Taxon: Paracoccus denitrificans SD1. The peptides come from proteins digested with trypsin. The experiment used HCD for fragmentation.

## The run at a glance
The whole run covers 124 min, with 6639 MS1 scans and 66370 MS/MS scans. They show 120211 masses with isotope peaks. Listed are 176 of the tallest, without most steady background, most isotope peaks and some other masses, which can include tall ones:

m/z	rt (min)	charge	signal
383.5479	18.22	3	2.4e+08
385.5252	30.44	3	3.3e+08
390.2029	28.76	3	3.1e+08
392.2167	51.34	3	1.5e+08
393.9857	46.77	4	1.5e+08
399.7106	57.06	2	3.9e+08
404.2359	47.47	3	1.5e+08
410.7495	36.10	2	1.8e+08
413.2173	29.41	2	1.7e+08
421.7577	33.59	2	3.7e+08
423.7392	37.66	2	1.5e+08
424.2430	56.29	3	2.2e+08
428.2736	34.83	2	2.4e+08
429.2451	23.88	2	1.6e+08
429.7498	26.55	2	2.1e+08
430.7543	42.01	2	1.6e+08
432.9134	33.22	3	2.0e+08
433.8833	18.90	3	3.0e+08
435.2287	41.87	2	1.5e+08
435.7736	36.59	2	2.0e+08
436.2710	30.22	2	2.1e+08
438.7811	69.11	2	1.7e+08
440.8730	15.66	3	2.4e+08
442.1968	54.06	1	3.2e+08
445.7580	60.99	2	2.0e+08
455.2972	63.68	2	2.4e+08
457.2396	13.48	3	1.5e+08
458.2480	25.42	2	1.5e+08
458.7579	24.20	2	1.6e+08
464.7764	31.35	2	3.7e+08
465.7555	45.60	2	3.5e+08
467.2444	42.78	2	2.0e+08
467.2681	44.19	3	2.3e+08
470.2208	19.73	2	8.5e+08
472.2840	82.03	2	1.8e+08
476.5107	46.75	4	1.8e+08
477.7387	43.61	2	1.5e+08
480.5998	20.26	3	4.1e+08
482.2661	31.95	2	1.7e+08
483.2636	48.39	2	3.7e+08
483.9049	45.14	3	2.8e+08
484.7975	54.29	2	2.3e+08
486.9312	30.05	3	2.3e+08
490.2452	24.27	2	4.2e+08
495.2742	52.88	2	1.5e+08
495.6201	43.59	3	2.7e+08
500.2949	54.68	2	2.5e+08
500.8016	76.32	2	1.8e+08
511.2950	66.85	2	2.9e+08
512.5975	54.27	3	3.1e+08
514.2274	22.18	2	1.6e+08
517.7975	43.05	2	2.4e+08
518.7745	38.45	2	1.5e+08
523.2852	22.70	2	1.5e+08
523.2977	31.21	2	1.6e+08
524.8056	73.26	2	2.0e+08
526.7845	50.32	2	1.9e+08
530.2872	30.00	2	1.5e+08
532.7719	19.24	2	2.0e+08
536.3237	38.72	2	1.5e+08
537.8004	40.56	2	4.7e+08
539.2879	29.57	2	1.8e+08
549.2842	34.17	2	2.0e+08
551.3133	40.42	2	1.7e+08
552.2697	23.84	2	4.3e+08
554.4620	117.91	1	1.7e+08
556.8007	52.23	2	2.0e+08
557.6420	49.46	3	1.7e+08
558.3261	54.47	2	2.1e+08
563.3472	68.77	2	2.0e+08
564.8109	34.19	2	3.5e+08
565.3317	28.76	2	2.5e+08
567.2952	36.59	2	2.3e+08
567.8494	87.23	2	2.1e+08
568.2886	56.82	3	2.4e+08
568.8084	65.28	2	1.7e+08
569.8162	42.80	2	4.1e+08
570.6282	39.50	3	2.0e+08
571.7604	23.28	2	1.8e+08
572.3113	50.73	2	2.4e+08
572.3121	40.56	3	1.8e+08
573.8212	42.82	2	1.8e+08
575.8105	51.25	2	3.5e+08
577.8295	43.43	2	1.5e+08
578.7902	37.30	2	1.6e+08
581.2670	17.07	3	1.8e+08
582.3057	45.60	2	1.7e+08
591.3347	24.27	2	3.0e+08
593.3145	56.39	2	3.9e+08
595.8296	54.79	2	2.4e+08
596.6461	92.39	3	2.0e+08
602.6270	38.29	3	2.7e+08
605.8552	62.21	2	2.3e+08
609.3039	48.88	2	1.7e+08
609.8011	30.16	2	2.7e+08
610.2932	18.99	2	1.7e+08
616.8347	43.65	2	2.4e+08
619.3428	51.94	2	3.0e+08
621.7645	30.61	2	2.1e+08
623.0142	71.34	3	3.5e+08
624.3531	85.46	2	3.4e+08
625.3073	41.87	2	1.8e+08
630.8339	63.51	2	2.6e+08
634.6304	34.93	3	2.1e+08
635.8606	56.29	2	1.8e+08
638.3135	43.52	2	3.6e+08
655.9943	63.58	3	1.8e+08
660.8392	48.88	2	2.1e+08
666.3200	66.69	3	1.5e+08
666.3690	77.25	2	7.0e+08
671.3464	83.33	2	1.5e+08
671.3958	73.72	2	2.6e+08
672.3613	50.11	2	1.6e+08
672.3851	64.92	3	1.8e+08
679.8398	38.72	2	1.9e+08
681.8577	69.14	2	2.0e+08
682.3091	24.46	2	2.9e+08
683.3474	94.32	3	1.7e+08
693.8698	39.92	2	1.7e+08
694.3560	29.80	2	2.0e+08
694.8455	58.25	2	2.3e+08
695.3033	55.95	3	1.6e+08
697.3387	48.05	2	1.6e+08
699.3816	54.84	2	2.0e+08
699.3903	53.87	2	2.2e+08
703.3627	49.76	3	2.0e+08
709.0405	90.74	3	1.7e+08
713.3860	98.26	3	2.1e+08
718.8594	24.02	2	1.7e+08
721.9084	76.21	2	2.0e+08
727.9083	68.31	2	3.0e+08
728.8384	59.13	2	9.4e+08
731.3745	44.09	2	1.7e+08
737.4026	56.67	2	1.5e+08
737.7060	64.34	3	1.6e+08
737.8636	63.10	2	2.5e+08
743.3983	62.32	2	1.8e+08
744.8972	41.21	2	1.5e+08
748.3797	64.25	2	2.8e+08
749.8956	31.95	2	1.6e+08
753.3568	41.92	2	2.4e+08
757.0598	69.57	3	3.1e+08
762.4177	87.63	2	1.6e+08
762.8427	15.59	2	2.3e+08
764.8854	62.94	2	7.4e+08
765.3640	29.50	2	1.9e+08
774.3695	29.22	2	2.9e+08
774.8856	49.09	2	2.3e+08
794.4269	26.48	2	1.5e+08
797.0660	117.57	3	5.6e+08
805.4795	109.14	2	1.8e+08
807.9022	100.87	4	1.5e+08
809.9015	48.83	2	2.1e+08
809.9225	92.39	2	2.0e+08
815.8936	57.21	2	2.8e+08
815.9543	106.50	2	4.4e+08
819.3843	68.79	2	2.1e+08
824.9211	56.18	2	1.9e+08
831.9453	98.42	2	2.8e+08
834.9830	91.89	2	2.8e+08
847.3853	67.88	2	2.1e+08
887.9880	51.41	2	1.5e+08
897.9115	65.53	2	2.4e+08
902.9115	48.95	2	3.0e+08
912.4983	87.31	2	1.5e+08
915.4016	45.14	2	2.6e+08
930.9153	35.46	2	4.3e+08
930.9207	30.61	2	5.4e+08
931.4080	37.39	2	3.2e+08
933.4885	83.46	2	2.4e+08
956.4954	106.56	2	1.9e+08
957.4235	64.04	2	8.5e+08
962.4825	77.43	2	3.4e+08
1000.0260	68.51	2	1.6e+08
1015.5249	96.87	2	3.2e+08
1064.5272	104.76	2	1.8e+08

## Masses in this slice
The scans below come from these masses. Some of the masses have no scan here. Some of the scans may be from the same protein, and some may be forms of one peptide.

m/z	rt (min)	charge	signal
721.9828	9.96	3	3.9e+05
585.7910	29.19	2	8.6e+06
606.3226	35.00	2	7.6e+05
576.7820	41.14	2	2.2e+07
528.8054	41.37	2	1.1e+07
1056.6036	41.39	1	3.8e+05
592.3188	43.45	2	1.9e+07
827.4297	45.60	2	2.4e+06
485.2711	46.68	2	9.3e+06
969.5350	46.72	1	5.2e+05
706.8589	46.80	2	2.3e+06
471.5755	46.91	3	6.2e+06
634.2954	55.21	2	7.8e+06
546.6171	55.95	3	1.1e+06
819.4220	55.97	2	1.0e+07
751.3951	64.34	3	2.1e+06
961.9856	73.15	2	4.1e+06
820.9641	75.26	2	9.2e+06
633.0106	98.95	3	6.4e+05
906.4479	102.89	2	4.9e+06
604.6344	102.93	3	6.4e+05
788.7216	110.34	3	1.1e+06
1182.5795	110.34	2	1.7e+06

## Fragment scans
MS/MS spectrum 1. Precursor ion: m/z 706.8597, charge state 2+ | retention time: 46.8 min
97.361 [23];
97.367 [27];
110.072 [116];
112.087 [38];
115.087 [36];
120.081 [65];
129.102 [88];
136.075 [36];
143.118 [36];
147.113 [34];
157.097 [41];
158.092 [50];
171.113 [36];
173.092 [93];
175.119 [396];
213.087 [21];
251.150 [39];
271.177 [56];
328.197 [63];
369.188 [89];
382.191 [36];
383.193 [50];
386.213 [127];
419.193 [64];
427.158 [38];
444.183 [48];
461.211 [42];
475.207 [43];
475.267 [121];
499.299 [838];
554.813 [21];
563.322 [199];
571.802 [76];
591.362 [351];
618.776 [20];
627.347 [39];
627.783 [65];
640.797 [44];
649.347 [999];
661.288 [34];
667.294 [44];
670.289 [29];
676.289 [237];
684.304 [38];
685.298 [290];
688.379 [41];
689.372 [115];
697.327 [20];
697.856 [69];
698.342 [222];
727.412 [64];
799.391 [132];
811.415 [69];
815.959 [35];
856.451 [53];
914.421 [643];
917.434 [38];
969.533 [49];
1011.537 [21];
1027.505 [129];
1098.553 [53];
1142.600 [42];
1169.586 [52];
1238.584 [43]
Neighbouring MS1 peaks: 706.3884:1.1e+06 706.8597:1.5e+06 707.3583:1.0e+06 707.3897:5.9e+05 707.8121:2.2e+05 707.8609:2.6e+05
Possible identities:
1. DGDRIEIDIPNR (secure, 99%)
Fragment matches: 175.119 y1 | 386.213 y3 | 499.299 y4 | 727.412 y6 | 856.451 y7 | 969.533 y8 | 563.322 y9(2+) | 649.347 y11(2+) | 444.183 b4 | 799.391 b7 | 914.421 b8 | 1027.505 b9 | 158.092 y1-17 | 369.188 y3-17 | 554.813 y9-17(2+) | 427.158 b4-17 | 697.856 p-18(2+) | 698.342 p-17(2+) | 112.087 imm(R-17)

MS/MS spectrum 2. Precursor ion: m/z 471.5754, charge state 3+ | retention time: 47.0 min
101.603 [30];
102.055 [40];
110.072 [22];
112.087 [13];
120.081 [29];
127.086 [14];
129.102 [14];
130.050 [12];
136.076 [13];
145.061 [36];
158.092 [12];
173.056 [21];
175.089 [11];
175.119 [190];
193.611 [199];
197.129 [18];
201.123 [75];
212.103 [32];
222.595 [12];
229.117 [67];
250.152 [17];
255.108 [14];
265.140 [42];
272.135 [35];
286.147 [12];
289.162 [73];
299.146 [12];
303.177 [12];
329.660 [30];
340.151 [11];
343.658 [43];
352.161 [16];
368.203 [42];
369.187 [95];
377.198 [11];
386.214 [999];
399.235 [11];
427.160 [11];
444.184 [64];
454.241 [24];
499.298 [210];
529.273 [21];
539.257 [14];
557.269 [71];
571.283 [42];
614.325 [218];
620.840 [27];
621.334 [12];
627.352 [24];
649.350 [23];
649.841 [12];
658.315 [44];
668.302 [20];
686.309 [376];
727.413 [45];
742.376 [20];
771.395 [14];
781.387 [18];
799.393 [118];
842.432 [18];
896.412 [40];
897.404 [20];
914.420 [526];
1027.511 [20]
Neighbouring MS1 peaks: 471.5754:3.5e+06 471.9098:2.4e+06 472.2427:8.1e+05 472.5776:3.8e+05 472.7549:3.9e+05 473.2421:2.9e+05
The same neutral mass as scan 1, in a different charge state and at about the same time. The peaks in common include scan 1's b7, b8, b9, y1, y3, y4, y6 and y11(2+).
Possible identities:
1. DGDRIEIDIPNR (secure, 99%)
Fragment matches: 175.119 y1 | 289.162 y2 | 386.214 y3 | 193.611 y3(2+) | 499.298 y4 | 250.152 y4(2+) | 614.325 y5 | 727.413 y6 | 620.840 y10(2+) | 649.350 y11(2+) | 173.056 b2 | 444.184 b4 | 222.595 b4(2+) | 557.269 b5 | 686.309 b6 | 343.658 b6(2+) | 799.393 b7 | 914.420 b8 | 1027.511 b9 | 158.092 y1-17 | 272.135 y2-17 | 368.203 y3-18 | 369.187 y3-17 | 427.160 b4-17 | 539.257 b5-18 | 668.302 b6-18 | 781.387 b7-18 | 896.412 b8-18 | 145.061 a2 | 529.273 a5 | 658.315 a6 | 771.395 a7 | 201.123 internal ID-28 | 212.103 internal PN | 229.117 internal ID | 399.235 internal RIE | 102.055 imm(E) | 112.087 imm(R-17)

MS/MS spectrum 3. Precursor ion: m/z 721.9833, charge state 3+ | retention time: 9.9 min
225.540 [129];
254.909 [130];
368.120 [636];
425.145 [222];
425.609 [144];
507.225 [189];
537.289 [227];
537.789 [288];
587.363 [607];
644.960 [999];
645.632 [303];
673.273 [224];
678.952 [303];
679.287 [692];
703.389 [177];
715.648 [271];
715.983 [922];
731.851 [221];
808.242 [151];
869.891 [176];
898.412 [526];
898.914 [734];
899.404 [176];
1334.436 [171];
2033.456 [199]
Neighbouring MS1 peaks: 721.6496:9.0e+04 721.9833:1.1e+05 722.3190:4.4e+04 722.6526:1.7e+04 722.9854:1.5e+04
Possible identities: unassigned

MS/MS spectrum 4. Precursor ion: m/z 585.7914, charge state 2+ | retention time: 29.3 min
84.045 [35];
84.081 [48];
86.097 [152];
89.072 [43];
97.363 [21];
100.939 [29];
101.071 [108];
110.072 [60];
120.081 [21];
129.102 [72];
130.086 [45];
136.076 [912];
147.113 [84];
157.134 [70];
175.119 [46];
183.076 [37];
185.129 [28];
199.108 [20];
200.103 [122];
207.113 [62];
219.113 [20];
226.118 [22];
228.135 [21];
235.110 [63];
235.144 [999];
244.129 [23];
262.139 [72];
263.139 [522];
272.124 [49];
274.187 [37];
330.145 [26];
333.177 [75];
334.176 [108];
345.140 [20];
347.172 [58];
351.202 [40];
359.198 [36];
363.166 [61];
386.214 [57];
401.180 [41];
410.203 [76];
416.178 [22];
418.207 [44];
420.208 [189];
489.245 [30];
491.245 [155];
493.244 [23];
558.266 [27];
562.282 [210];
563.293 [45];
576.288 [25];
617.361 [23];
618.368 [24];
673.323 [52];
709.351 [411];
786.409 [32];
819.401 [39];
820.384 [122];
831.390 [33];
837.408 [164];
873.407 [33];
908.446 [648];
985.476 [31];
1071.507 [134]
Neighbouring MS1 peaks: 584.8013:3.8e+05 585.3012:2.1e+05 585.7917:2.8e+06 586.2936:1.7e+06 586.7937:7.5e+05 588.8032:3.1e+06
Possible identities:
1. VYAQFAASADK (secure, 99%)
Fragment matches: 147.113 y1 | 262.139 y2 | 333.177 y3 | 420.208 y4 | 491.245 y5 | 562.282 y6 | 709.351 y7 | 837.408 y8 | 908.446 y9 | 1071.507 y10 | 263.139 b2 | 334.176 b3 | 129.102 y1-18 | 130.086 y1-17 | 244.129 y2-18 | 819.401 y8-18 | 410.203 y8-18(2+) | 235.144 a2 | 200.103 internal AQ | 219.113 internal FA | 345.140 internal ASAD | 347.172 internal AQF | 363.166 internal YAQ | 418.207 internal AQFA | 84.045 imm(Q-17) | 84.081 imm(K-17) | 101.071 imm(Q) | 120.081 imm(F) | 136.076 imm(Y)

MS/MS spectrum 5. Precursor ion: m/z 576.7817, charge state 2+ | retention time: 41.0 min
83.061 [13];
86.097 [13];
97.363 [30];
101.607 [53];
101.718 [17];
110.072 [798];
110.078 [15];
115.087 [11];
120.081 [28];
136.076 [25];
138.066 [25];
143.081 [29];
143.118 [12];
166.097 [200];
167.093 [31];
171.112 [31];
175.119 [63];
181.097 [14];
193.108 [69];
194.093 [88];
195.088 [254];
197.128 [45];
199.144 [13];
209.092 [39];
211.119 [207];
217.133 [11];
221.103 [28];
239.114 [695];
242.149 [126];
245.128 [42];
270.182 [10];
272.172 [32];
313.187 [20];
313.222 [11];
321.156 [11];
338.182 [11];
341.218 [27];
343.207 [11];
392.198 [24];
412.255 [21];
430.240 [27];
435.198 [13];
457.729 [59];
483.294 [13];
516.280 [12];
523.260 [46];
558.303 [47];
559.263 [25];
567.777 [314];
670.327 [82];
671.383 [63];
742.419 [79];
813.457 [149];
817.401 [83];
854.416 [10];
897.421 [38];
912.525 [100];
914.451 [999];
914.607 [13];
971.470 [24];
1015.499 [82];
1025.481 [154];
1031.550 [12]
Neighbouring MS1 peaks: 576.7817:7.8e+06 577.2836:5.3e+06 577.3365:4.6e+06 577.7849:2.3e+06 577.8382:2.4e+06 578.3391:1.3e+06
Possible identities: no confident match
Seems to contain ions of: AAVVAALQSAPR (2+), giving 143.081 b2 | 175.119 y1 | 242.149 b3 | 272.172 y2 | 341.218 b4 | 343.207 y3 | 412.255 b5 | 430.240 y4 | 483.294 b6 | 558.303 y5 | 671.383 y6 | 742.419 y7 | 813.457 y8 | 912.525 y9

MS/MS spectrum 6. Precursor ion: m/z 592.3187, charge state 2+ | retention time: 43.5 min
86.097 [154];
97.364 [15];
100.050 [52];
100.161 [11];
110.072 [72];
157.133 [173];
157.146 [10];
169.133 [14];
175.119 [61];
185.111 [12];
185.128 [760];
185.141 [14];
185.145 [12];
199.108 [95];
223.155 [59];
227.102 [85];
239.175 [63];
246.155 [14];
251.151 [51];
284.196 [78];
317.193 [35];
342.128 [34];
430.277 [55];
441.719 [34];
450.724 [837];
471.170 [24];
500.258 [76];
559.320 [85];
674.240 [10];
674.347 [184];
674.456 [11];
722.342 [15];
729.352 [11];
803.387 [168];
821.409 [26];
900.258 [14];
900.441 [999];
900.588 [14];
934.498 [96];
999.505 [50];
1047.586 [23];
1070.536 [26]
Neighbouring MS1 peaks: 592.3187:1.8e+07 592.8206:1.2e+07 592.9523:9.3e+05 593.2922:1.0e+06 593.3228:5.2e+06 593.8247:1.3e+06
Possible identities:
1. LAVPEDELAAR (secure, 99%)
Fragment matches: 175.119 y1 | 246.155 y2 | 317.193 y3 | 430.277 y4 | 559.320 y5 | 674.347 y6 | 803.387 y7 | 900.441 y8 | 450.724 y8(2+) | 999.505 y9 | 500.258 y9(2+) | 185.128 b2 | 284.196 b3 | 441.719 y8-18(2+) | 157.133 a2 | 199.108 internal PE-28 | 227.102 internal PE | 342.128 internal PED | 471.170 internal PEDE | 86.097 imm(L/I)

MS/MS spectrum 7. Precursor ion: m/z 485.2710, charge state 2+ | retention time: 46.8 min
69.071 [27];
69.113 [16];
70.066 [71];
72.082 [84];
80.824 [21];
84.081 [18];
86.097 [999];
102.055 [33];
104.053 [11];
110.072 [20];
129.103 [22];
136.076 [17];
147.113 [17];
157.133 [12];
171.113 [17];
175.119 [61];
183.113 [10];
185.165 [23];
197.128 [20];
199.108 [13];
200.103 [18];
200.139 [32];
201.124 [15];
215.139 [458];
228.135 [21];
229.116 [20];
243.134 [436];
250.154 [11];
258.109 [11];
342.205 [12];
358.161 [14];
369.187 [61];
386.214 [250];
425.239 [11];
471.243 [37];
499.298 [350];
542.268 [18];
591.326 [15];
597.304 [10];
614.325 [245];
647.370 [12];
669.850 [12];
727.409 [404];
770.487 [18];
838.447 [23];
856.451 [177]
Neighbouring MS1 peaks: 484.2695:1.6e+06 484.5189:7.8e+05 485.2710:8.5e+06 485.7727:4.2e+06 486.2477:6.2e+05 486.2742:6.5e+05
Relative to scan 2, this peptide measures about 443.18 Da lighter. Shared peaks include that scan's y1, y3, y4, y4(2+), y5 and y6. Shifted by that mass: that scan's b6 to 243.134 (b2 here), b8 to 471.243 (b4 here).
Possible identities:
1. IEIDIPNR (secure, 99%)
Fragment matches: 175.119 y1 | 386.214 y3 | 499.298 y4 | 250.154 y4(2+) | 614.325 y5 | 727.409 y6 | 856.451 y7 | 243.134 b2 | 471.243 b4 | 369.187 y3-17 | 597.304 y5-17 | 838.447 y7-18 | 215.139 a2 | 201.124 internal ID-28 | 229.116 internal ID | 342.205 internal IDI | 358.161 internal EID | 70.066 imm(P) | 86.097 imm(L/I) | 102.055 imm(E)

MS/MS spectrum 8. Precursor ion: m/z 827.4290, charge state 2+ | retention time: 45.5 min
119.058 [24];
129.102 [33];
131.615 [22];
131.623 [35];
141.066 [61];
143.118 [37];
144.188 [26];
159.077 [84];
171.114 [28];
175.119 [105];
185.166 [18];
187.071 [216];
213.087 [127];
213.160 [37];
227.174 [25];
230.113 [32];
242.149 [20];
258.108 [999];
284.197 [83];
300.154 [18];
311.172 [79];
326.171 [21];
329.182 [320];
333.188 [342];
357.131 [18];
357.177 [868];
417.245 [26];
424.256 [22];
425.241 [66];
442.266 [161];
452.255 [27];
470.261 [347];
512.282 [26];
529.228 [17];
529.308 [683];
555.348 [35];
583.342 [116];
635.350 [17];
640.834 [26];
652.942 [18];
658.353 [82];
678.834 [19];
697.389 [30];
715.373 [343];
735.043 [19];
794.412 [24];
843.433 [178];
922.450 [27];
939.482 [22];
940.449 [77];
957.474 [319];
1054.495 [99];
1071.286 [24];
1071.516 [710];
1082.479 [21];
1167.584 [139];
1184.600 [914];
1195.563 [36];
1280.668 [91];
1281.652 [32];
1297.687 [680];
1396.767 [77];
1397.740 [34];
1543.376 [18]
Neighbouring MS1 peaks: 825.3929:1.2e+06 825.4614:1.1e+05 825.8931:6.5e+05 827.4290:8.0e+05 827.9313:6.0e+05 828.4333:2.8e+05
Possible identities: none found

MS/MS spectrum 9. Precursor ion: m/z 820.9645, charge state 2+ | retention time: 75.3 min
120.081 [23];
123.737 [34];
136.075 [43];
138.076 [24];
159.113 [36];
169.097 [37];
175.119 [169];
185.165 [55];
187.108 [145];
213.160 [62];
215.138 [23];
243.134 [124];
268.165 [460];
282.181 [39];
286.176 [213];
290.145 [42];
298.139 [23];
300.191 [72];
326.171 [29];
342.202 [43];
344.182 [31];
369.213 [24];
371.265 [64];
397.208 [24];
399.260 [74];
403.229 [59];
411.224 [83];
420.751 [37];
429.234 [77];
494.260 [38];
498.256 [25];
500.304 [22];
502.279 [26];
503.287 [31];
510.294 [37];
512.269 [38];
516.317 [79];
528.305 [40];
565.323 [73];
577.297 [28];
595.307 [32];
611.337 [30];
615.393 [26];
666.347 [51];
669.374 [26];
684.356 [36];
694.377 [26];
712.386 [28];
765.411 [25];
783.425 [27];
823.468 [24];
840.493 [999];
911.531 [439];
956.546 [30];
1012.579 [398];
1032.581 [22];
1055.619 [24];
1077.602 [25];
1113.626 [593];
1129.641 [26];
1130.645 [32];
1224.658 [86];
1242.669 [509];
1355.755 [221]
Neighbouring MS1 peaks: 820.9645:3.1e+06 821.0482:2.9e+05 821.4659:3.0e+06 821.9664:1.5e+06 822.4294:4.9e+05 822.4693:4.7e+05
Possible identities:
1. VSVLETTAPQVLLDR (secure, 99%)
Fragment matches: 175.119 y1 | 290.145 y2 | 403.229 y3 | 516.317 y4 | 840.493 y7 | 420.751 y7(2+) | 911.531 y8 | 1012.579 y9 | 1113.626 y10 | 1242.669 y11 | 1355.755 y12 | 187.108 b2 | 286.176 b3 | 399.260 b4 | 528.305 b5 | 823.468 y7-17 | 1224.658 y11-18 | 669.374 y12-18(2+) | 169.097 b2-18 | 268.165 b3-18 | 510.294 b5-18 | 611.337 b6-18 | 712.386 b7-18 | 783.425 b8-18 | 159.113 a2 | 371.265 a4 | 185.165 internal VL-28 | 213.160 internal VL | 215.138 internal LE-28 | 243.134 internal LE | 282.181 internal SVL-18 | 300.191 internal SVL | 326.171 internal LET-18 | 342.202 internal VLE | 344.182 internal LET | 429.234 internal SVLE

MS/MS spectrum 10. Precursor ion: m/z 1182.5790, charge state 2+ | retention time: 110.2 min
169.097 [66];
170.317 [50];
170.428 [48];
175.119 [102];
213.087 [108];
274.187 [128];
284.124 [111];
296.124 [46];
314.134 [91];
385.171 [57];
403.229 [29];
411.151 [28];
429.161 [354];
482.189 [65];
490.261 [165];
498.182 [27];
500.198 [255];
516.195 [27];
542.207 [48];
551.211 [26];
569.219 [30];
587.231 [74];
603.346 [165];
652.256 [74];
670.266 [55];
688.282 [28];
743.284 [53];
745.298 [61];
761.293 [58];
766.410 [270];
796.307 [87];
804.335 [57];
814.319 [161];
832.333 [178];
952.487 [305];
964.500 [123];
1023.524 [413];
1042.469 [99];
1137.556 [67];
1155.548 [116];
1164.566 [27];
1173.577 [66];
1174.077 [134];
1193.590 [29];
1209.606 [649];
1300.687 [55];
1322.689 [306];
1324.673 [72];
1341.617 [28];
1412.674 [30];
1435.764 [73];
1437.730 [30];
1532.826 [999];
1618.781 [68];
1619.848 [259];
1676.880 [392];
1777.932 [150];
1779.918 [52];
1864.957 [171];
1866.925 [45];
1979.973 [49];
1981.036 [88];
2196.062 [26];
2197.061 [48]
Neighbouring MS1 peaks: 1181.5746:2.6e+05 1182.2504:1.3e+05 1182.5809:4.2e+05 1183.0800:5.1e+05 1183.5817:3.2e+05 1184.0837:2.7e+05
Possible identities:
1. APDTDSTGSPIIWAWYLSEVR (secure, 99%)
Fragment matches: 175.119 y1 | 274.187 y2 | 403.229 y3 | 490.261 y4 | 603.346 y5 | 766.410 y6 | 952.487 y7 | 1023.524 y8 | 1209.606 y9 | 1322.689 y10 | 1435.764 y11 | 1532.826 y12 | 1619.848 y13 | 1676.880 y14 | 1777.932 y15 | 1864.957 y16 | 1979.973 y17 | 2196.062 y19 | 169.097 b2 | 284.124 b3 | 385.171 b4 | 500.198 b5 | 587.231 b6 | 688.282 b7 | 745.298 b8 | 832.333 b9 | 1042.469 b11 | 1155.548 b12 | 1412.674 b14 | 482.189 b5-18 | 569.219 b6-18 | 670.266 b7-18 | 814.319 b9-18 | 804.335 a9 | 1173.577 p-18(2+) | 213.087 internal PD | 296.124 internal PDT-18 | 314.134 internal PDT | 429.161 internal PDTD | 516.195 internal PDTDS | 1174.077 p-18(2+)+i | 2197.061 y19+i

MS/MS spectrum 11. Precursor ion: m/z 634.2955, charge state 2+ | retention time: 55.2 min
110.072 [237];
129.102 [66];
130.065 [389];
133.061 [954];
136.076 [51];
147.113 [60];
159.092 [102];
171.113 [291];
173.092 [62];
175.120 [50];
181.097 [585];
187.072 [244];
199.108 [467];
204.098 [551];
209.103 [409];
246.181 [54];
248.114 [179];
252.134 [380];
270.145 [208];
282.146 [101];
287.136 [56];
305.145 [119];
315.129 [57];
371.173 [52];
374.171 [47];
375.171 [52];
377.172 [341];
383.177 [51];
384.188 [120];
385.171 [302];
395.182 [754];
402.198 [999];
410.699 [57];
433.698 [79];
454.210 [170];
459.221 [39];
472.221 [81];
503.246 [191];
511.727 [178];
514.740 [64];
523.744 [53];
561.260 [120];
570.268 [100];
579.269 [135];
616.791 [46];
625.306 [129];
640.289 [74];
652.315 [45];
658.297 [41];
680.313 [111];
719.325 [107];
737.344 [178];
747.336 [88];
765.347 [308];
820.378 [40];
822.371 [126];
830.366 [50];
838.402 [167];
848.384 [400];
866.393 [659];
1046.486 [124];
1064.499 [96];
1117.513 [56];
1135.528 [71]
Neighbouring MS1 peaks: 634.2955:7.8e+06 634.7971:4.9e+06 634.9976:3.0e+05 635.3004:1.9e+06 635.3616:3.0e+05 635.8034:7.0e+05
Possible identities: unidentified

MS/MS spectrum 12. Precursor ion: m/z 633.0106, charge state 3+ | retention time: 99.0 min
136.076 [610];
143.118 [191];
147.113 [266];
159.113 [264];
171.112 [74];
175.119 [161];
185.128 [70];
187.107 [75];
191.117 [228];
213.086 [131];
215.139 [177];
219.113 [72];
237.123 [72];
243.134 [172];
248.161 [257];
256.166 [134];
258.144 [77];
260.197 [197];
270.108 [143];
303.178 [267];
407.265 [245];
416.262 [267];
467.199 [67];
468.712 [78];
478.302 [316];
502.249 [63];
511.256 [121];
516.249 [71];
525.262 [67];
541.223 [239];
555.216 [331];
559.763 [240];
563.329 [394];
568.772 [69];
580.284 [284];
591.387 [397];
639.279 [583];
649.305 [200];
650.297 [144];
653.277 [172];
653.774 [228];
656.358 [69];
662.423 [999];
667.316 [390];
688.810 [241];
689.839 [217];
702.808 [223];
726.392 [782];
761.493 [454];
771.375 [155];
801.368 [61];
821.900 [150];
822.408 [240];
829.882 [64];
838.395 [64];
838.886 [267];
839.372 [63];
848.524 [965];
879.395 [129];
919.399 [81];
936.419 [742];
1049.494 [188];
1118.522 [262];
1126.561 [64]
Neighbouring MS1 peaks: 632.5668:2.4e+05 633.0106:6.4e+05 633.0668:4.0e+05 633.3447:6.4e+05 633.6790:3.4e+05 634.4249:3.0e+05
Possible identities:
1. NTGHGISPDGLSVALAFLK (secure, 99%)
Fragment matches: 147.113 y1 | 260.197 y2 | 407.265 y3 | 478.302 y4 | 591.387 y5 | 662.423 y6 | 761.493 y7 | 848.524 y8 | 467.199 b5 | 580.284 b6 | 667.316 b7 | 879.395 b9 | 936.419 b10 | 468.712 b10(2+) | 1049.494 b11 | 568.772 b12(2+) | 649.305 b7-18 | 919.399 b10-17 | 516.249 b11-18(2+) | 1118.522 b12-18 | 559.763 b12-18(2+) | 143.118 internal GI-28 | 159.113 internal SV-28 | 171.112 internal GI | 185.128 internal AL | 187.107 internal SV | 191.117 internal AF-28 | 213.086 internal PD | 219.113 internal AF | 256.166 internal ALA | 258.144 internal GIS | 270.108 internal PDG

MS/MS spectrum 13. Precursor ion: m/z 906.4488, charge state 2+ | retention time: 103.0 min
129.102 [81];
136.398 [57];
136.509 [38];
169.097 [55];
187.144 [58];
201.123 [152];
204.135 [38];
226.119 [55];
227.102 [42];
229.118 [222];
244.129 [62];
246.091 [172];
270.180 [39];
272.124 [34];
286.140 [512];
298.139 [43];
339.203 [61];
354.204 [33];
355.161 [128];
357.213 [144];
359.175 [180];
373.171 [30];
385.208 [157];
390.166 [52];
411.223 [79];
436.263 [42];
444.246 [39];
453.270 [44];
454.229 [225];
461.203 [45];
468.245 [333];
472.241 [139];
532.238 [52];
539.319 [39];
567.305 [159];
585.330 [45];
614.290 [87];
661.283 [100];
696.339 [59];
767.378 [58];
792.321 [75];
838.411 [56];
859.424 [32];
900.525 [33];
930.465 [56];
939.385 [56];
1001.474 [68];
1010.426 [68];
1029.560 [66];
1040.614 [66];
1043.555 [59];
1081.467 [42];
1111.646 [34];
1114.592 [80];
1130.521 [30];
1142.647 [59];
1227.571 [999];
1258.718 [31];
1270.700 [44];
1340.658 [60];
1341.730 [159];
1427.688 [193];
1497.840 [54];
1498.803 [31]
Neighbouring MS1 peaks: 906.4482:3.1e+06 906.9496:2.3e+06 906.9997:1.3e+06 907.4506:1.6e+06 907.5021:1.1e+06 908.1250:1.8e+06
Possible identities:
1. DLGVSIPEYAAEMFAAK (secure, 99%)
Fragment matches: 696.339 y6 | 767.378 y7 | 838.411 y8 | 1001.474 y9 | 1130.521 y10 | 1227.571 y11 | 614.290 y11(2+) | 1340.658 y12 | 1427.688 y13 | 229.118 b2 | 286.140 b3 | 385.208 b4 | 472.241 b5 | 585.330 b6 | 129.102 y1-18 | 454.229 b5-18 | 201.123 a2 | 357.213 a4 | 444.246 a5 | 226.119 internal GVS-18 | 227.102 internal PE | 244.129 internal GVS | 270.180 internal LGV | 272.124 internal AAE | 390.166 internal PEY | 461.203 internal PEYA | 532.238 internal PEYAA | 661.283 internal PEYAAE
Apparently also in the isolation window: MNLIAQLEAEQIAALGK (2+), giving 204.135 y2 | 246.091 b2 | 359.175 b3 | 1029.560 y10 | 1142.647 y11 | 1270.700 y12 | 1341.730 y13

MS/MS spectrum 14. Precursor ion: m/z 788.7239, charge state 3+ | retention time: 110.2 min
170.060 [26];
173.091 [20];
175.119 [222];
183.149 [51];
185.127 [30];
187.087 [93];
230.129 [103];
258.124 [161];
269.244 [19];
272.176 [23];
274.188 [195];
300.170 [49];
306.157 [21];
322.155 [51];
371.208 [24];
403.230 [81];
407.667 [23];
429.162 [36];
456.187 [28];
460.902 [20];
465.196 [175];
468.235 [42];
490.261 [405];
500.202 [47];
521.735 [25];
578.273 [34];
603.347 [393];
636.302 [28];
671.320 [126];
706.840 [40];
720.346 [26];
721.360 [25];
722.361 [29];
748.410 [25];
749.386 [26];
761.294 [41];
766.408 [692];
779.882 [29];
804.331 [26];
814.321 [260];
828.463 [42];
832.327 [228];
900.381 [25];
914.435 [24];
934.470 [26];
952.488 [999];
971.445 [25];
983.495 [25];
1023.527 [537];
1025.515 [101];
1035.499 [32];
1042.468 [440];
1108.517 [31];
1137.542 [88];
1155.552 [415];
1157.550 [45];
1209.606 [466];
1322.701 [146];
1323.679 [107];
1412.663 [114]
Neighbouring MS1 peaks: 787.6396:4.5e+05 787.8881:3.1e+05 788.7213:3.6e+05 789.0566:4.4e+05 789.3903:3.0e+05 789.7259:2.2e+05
The same neutral mass as scan 10, at another charge and at about the same time. Shared peaks include that scan's y3, y4, y5, y6, y7, y8, y9 and y10.
Possible identities:
1. APDTDSTGSPIIWAWYLSEVR (secure, 99%)
Fragment matches: 175.119 y1 | 274.188 y2 | 403.230 y3 | 490.261 y4 | 603.347 y5 | 766.408 y6 | 952.488 y7 | 1023.527 y8 | 1209.606 y9 | 1322.701 y10 | 500.202 b5 | 832.327 b9 | 1042.468 b11 | 1155.552 b12 | 1412.663 b14 | 749.386 y6-17 | 934.470 y7-18 | 468.235 y7-17(2+) | 814.321 b9-18 | 1137.542 b12-18 | 230.129 internal WA-28 | 258.124 internal WA | 272.176 internal IW-28 | 300.170 internal IW | 371.208 internal IWA | 429.162 internal PDTD

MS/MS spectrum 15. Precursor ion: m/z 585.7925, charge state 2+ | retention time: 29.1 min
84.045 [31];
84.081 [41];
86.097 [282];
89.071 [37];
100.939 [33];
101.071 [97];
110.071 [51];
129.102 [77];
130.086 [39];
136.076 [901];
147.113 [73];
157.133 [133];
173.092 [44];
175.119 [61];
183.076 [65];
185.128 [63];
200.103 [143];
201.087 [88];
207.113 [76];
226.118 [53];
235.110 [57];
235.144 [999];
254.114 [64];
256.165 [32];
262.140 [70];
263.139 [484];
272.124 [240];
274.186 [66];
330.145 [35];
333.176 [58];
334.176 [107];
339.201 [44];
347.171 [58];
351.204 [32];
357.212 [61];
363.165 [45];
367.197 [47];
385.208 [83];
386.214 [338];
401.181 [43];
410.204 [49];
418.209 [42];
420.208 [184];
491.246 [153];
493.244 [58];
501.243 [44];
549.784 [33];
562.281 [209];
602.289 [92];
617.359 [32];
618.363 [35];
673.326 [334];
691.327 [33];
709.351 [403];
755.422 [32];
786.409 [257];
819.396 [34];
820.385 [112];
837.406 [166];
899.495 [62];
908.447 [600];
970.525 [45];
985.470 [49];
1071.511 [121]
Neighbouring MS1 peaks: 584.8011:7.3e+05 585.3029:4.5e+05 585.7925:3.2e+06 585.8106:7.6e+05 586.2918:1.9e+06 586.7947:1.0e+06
The same precursor as scan 4 and at about the same time. Shared peaks include scan 4's y3, y4, y5, y6, y7, y8, y9 and y10.
Possible identities:
1. VYAQFAASADK (secure, 99%)
Fragment matches: 147.113 y1 | 262.140 y2 | 333.176 y3 | 420.208 y4 | 491.246 y5 | 562.281 y6 | 709.351 y7 | 837.406 y8 | 908.447 y9 | 1071.511 y10 | 263.139 b2 | 334.176 b3 | 129.102 y1-18 | 130.086 y1-17 | 819.396 y8-18 | 410.204 y8-18(2+) | 235.144 a2 | 200.103 internal AQ | 347.171 internal AQF | 363.165 internal YAQ | 418.209 internal AQFA | 84.045 imm(Q-17) | 84.081 imm(K-17) | 101.071 imm(Q) | 136.076 imm(Y)

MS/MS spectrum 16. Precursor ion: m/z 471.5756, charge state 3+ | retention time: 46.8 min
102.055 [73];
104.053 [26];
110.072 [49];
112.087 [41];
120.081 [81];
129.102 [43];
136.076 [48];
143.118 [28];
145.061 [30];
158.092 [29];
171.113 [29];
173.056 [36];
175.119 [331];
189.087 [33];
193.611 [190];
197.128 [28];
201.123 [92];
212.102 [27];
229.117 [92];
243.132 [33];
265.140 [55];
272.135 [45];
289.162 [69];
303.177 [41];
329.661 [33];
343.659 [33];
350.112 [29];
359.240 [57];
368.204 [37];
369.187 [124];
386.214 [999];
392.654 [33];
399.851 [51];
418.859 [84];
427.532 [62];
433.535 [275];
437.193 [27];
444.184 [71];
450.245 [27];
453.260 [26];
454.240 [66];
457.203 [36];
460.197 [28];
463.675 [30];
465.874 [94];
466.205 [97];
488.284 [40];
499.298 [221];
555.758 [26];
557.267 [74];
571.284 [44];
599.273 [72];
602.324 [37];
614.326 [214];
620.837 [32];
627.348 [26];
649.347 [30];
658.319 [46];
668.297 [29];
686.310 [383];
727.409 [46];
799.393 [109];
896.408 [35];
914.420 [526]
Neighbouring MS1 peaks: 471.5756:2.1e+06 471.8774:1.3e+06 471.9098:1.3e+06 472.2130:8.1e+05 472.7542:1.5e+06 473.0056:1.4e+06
Same neutral mass as scan 1, at another charge and at about the same time. Recurring here: scan 1's b4, b7, b8, y1, y3, y4, y6 and y11(2+).
Possible identities:
1. DGDRIEIDIPNR (secure, 99%)
Fragment matches: 175.119 y1 | 289.162 y2 | 386.214 y3 | 193.611 y3(2+) | 499.298 y4 | 614.326 y5 | 727.409 y6 | 620.837 y10(2+) | 649.347 y11(2+) | 173.056 b2 | 444.184 b4 | 557.267 b5 | 686.310 b6 | 343.659 b6(2+) | 799.393 b7 | 914.420 b8 | 158.092 y1-17 | 272.135 y2-17 | 368.204 y3-18 | 369.187 y3-17 | 668.297 b6-18 | 896.408 b8-18 | 145.061 a2 | 658.319 a6 | 201.123 internal ID-28 | 212.102 internal PN | 229.117 internal ID | 243.132 internal IE | 102.055 imm(E) | 112.087 imm(R-17)

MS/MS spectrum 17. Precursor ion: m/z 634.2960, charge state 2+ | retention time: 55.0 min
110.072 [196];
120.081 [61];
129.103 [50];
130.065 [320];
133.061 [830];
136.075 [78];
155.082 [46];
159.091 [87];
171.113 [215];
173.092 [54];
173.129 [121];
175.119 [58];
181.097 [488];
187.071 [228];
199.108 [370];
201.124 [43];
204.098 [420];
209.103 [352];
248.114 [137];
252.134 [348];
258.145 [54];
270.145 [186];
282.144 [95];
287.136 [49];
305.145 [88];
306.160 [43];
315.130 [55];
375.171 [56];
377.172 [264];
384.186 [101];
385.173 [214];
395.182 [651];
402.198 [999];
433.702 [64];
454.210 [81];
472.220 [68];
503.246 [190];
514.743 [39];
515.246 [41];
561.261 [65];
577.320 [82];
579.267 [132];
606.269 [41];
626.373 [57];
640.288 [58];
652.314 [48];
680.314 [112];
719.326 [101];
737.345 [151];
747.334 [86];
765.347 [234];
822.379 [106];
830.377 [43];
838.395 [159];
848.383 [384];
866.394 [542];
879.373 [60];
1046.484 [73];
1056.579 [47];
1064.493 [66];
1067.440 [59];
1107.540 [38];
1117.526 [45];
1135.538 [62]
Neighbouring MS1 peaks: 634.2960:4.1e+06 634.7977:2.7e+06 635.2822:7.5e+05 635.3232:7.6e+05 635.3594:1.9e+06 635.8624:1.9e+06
Possible identities: unassigned

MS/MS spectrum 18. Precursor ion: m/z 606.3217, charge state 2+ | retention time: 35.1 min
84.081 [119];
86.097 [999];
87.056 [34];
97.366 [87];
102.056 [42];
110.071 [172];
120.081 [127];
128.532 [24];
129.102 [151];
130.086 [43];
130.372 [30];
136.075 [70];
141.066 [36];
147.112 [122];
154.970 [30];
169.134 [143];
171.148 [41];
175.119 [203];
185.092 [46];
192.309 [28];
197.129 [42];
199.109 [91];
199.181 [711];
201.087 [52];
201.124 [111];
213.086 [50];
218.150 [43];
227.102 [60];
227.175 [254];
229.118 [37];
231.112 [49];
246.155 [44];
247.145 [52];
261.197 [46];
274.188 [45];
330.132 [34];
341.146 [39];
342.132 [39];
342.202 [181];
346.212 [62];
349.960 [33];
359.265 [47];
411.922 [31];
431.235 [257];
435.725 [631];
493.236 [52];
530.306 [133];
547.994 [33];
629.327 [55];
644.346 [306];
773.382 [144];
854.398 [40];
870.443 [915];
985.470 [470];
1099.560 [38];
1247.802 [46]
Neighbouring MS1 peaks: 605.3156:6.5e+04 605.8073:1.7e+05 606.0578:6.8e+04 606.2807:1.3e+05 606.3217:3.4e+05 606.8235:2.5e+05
Possible identities:
1. LLDPENVGQAR (secure, 99%)
Fragment matches: 175.119 y1 | 246.155 y2 | 431.235 y4 | 530.306 y5 | 644.346 y6 | 773.382 y7 | 870.443 y8 | 435.725 y8(2+) | 985.470 y9 | 493.236 y9(2+) | 227.175 b2 | 342.202 b3 | 199.181 a2 | 185.092 internal DP-28 | 199.109 internal PE-28 | 201.124 internal LD-28 | 213.086 internal DP | 227.102 internal PE | 229.118 internal LD | 341.146 internal PEN | 86.097 imm(L/I) | 87.056 imm(N) | 102.056 imm(E)

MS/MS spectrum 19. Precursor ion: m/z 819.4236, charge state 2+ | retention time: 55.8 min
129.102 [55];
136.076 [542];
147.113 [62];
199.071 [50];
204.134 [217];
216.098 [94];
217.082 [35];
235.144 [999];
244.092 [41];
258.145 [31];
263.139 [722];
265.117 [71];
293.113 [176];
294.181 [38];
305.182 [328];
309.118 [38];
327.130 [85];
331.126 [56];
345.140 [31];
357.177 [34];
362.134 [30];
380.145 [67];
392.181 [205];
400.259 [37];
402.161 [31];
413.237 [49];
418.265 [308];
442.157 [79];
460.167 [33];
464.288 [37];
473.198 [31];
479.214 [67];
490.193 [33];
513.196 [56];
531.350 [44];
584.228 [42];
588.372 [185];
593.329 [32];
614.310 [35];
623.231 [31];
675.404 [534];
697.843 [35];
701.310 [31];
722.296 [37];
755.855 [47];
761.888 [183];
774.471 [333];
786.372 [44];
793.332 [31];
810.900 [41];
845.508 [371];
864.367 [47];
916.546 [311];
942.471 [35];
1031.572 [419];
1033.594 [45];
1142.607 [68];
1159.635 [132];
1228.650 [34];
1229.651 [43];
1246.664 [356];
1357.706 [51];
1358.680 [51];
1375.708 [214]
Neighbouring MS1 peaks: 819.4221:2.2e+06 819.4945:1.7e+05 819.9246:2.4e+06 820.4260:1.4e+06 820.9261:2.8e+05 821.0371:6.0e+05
Possible identities:
1. VYESQDAAVSGILTGK (secure, 99%)
Fragment matches: 147.113 y1 | 204.134 y2 | 305.182 y3 | 418.265 y4 | 531.350 y5 | 588.372 y6 | 675.404 y7 | 774.471 y8 | 845.508 y9 | 916.546 y10 | 1031.572 y11 | 1159.635 y12 | 1246.664 y13 | 1375.708 y14 | 263.139 b2 | 392.181 b3 | 479.214 b4 | 722.296 b6 | 793.332 b7 | 864.367 b8 | 129.102 y1-18 | 400.259 y4-18 | 1142.607 y12-17 | 1228.650 y13-18 | 1357.706 y14-18 | 1358.680 y14-17 | 235.144 a2 | 199.071 internal ES-18 | 216.098 internal SQ | 217.082 internal ES | 244.092 internal QD | 258.145 internal AVS | 265.117 internal YE-28 | 293.113 internal YE | 327.130 internal ESQ-18 | 331.126 internal SQD | 345.140 internal ESQ | 357.177 internal DAAV | 362.134 internal YES-18 | 380.145 internal YES | 402.161 internal SQDA | 460.167 internal ESQD | 136.076 imm(Y) | 1229.651 y13-18+i

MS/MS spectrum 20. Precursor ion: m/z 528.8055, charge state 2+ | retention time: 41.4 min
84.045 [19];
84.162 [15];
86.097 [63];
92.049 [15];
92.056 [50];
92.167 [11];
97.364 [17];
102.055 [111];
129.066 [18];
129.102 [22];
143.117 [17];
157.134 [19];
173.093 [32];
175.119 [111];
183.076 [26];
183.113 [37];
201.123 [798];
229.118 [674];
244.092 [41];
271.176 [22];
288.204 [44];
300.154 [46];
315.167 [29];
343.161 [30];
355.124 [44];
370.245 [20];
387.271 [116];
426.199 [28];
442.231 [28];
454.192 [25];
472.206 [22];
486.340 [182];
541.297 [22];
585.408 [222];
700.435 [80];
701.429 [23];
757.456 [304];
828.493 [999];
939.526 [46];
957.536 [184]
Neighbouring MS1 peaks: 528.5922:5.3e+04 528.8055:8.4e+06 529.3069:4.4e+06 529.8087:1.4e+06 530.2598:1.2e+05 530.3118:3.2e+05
Possible identities:
1. VEAGDVVVIR (secure, 99%)
Fragment matches: 175.119 y1 | 288.204 y2 | 387.271 y3 | 486.340 y4 | 585.408 y5 | 700.435 y6 | 757.456 y7 | 828.493 y8 | 957.536 y9 | 229.118 b2 | 300.154 b3 | 472.206 b5 | 271.176 y2-17 | 370.245 y3-17 | 939.526 y9-18 | 454.192 b5-18 | 201.123 a2 | 129.066 internal AG | 244.092 internal AGD | 343.161 internal AGDV | 84.045 imm(E-18) | 86.097 imm(L/I) | 102.055 imm(E)

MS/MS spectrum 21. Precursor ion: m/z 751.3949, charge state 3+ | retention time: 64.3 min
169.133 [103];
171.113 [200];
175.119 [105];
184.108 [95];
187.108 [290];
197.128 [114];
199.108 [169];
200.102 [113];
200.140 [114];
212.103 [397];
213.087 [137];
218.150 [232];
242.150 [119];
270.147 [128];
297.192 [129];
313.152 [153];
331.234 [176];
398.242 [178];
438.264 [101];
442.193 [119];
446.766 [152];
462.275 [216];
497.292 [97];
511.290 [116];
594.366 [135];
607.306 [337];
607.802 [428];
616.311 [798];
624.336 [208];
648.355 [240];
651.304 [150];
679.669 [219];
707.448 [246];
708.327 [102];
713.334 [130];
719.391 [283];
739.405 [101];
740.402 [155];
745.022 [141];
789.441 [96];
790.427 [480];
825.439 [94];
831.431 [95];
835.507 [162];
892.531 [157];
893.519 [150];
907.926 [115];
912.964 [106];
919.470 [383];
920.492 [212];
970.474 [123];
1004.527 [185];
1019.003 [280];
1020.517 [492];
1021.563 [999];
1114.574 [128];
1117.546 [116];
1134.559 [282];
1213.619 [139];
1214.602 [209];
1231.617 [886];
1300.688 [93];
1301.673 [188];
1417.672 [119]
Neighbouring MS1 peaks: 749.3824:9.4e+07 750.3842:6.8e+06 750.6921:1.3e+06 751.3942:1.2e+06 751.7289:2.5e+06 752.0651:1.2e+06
Possible identities:
1. TPAKPVLQGEPNTEAAWMLAK (secure, 99%)
Fragment matches: 218.150 y2 | 331.234 y3 | 462.275 y4 | 648.355 y5 | 719.391 y6 | 790.427 y7 | 919.470 y8 | 1020.517 y9 | 1134.559 y10 | 1231.617 y11 | 616.311 y11(2+) | 1417.672 y13 | 199.108 b2 | 270.147 b3 | 398.242 b4 | 594.366 b6 | 707.448 b7 | 835.507 b8 | 892.531 b9 | 446.766 b9(2+) | 1021.563 b10 | 511.290 b10(2+) | 200.140 y2-18 | 1117.546 y10-17 | 1213.619 y11-18 | 1214.602 y11-17 | 607.306 y11-18(2+) | 607.802 y11-17(2+) | 171.113 a2 | 242.150 a3 | 169.133 internal PV-28 | 184.108 internal PN-28 | 197.128 internal PV | 212.103 internal PN | 297.192 internal PAK | 313.152 internal PNT | 442.193 internal EPNT | 624.336 internal PVLQGE

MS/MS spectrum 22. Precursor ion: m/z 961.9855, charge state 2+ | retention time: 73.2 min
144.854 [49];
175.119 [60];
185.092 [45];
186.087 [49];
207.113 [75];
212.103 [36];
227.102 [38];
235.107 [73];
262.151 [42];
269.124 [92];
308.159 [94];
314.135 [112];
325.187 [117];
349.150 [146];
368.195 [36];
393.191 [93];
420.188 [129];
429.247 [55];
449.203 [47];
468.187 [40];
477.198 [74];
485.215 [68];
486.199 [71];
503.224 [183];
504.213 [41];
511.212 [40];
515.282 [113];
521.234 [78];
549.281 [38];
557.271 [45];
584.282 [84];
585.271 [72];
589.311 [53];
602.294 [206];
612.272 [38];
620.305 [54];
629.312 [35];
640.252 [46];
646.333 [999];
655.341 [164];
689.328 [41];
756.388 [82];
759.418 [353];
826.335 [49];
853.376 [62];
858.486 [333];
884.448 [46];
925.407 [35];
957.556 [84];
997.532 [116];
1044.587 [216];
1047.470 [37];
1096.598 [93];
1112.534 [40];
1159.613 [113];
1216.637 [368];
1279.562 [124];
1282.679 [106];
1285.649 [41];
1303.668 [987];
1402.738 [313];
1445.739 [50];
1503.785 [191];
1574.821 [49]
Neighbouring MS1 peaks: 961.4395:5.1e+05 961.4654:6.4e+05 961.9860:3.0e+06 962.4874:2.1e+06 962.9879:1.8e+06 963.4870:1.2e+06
Possible identities:
1. SFNATVSGDSVVLPGVMSR (secure, 99%)
Fragment matches: 175.119 y1 | 262.151 y2 | 393.191 y3 | 549.281 y5 | 646.333 y6 | 759.418 y7 | 858.486 y8 | 957.556 y9 | 1044.587 y10 | 1159.613 y11 | 1216.637 y12 | 1303.668 y13 | 1402.738 y14 | 1503.785 y15 | 1574.821 y16 | 235.107 b2 | 349.150 b3 | 420.188 b4 | 521.234 b5 | 620.305 b6 | 629.312 y6-17 | 1285.649 y13-18 | 503.224 b5-18 | 504.213 b5-17 | 602.294 b6-18 | 689.328 b7-18 | 1047.470 b11-18 | 207.113 a2 | 186.087 internal NA
Apparently also in the isolation window: SPEYYWVLQTPEGPQK (2+), giving 185.092 b2 | 314.135 b3 | 429.247 y4 | 477.198 b4 | 655.341 y6 | 756.388 y7 | 826.335 b6 | 884.448 y8 | 925.407 b7 | 997.532 y9 | 1096.598 y10 | 1282.679 y11 | 1445.739 y12

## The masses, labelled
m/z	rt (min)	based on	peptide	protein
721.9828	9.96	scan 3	not assigned	-
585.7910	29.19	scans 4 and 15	VYAQFAASADK	ilvD
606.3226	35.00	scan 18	LLDPENVGQAR	Phospholipase/Carboxylesterase (A1B918)
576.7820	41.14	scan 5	not assigned	-
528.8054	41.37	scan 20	VEAGDVVVIR	ilvD
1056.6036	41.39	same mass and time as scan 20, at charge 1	VEAGDVVVIR	ilvD
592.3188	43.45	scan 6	LAVPEDELAAR	ilvD
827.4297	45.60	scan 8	not assigned	-
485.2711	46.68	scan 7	IEIDIPNR	ilvD
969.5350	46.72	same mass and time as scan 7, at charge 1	IEIDIPNR	ilvD
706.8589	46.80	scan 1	DGDRIEIDIPNR	ilvD
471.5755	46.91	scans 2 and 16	DGDRIEIDIPNR	ilvD
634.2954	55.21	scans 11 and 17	not assigned	-
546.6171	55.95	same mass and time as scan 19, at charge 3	VYESQDAAVSGILTGK	ilvD
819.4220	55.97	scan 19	VYESQDAAVSGILTGK	ilvD
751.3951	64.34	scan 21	TPAKPVLQGEPNTEAAWMLAK	inorganic diphosphatase (A1B882)
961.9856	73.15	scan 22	SFNATVSGDSVVLPGVMSR	inorganic diphosphatase (A1B882)
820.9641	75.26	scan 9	VSVLETTAPQVLLDR	inorganic diphosphatase (A1B882)
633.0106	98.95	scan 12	NTGHGISPDGLSVALAFLK	Phospholipase/Carboxylesterase (A1B918)
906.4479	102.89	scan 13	DLGVSIPEYAAEMFAAK	inorganic diphosphatase (A1B882)
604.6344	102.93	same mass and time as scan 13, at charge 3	DLGVSIPEYAAEMFAAK	inorganic diphosphatase (A1B882)
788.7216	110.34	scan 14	APDTDSTGSPIIWAWYLSEVR	inorganic diphosphatase (A1B882)
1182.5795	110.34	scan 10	APDTDSTGSPIIWAWYLSEVR	inorganic diphosphatase (A1B882)

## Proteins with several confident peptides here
- Scans 1, 2, 4, 6, 7, 15, 16, 19 and 20: 6 peptides of Dihydroxy-acid dehydratase (ilvD, A1B673). These scans cover residues 455-480, 544-555, 559-569 and 594-604 of its 612 residues.
- Scans 9, 10, 13, 14, 21 and 22: 5 peptides of inorganic diphosphatase (Pden_3659, A1B882). These scans cover residues 9-29, 31-51, 172-188, 216-230 and 278-296 of its 306 residues.
- Scans 12 and 18: 2 peptides of Phospholipase/Carboxylesterase (Pden_3946, A1B918). These scans cover residues 142-152 and 194-212 of its 219 residues.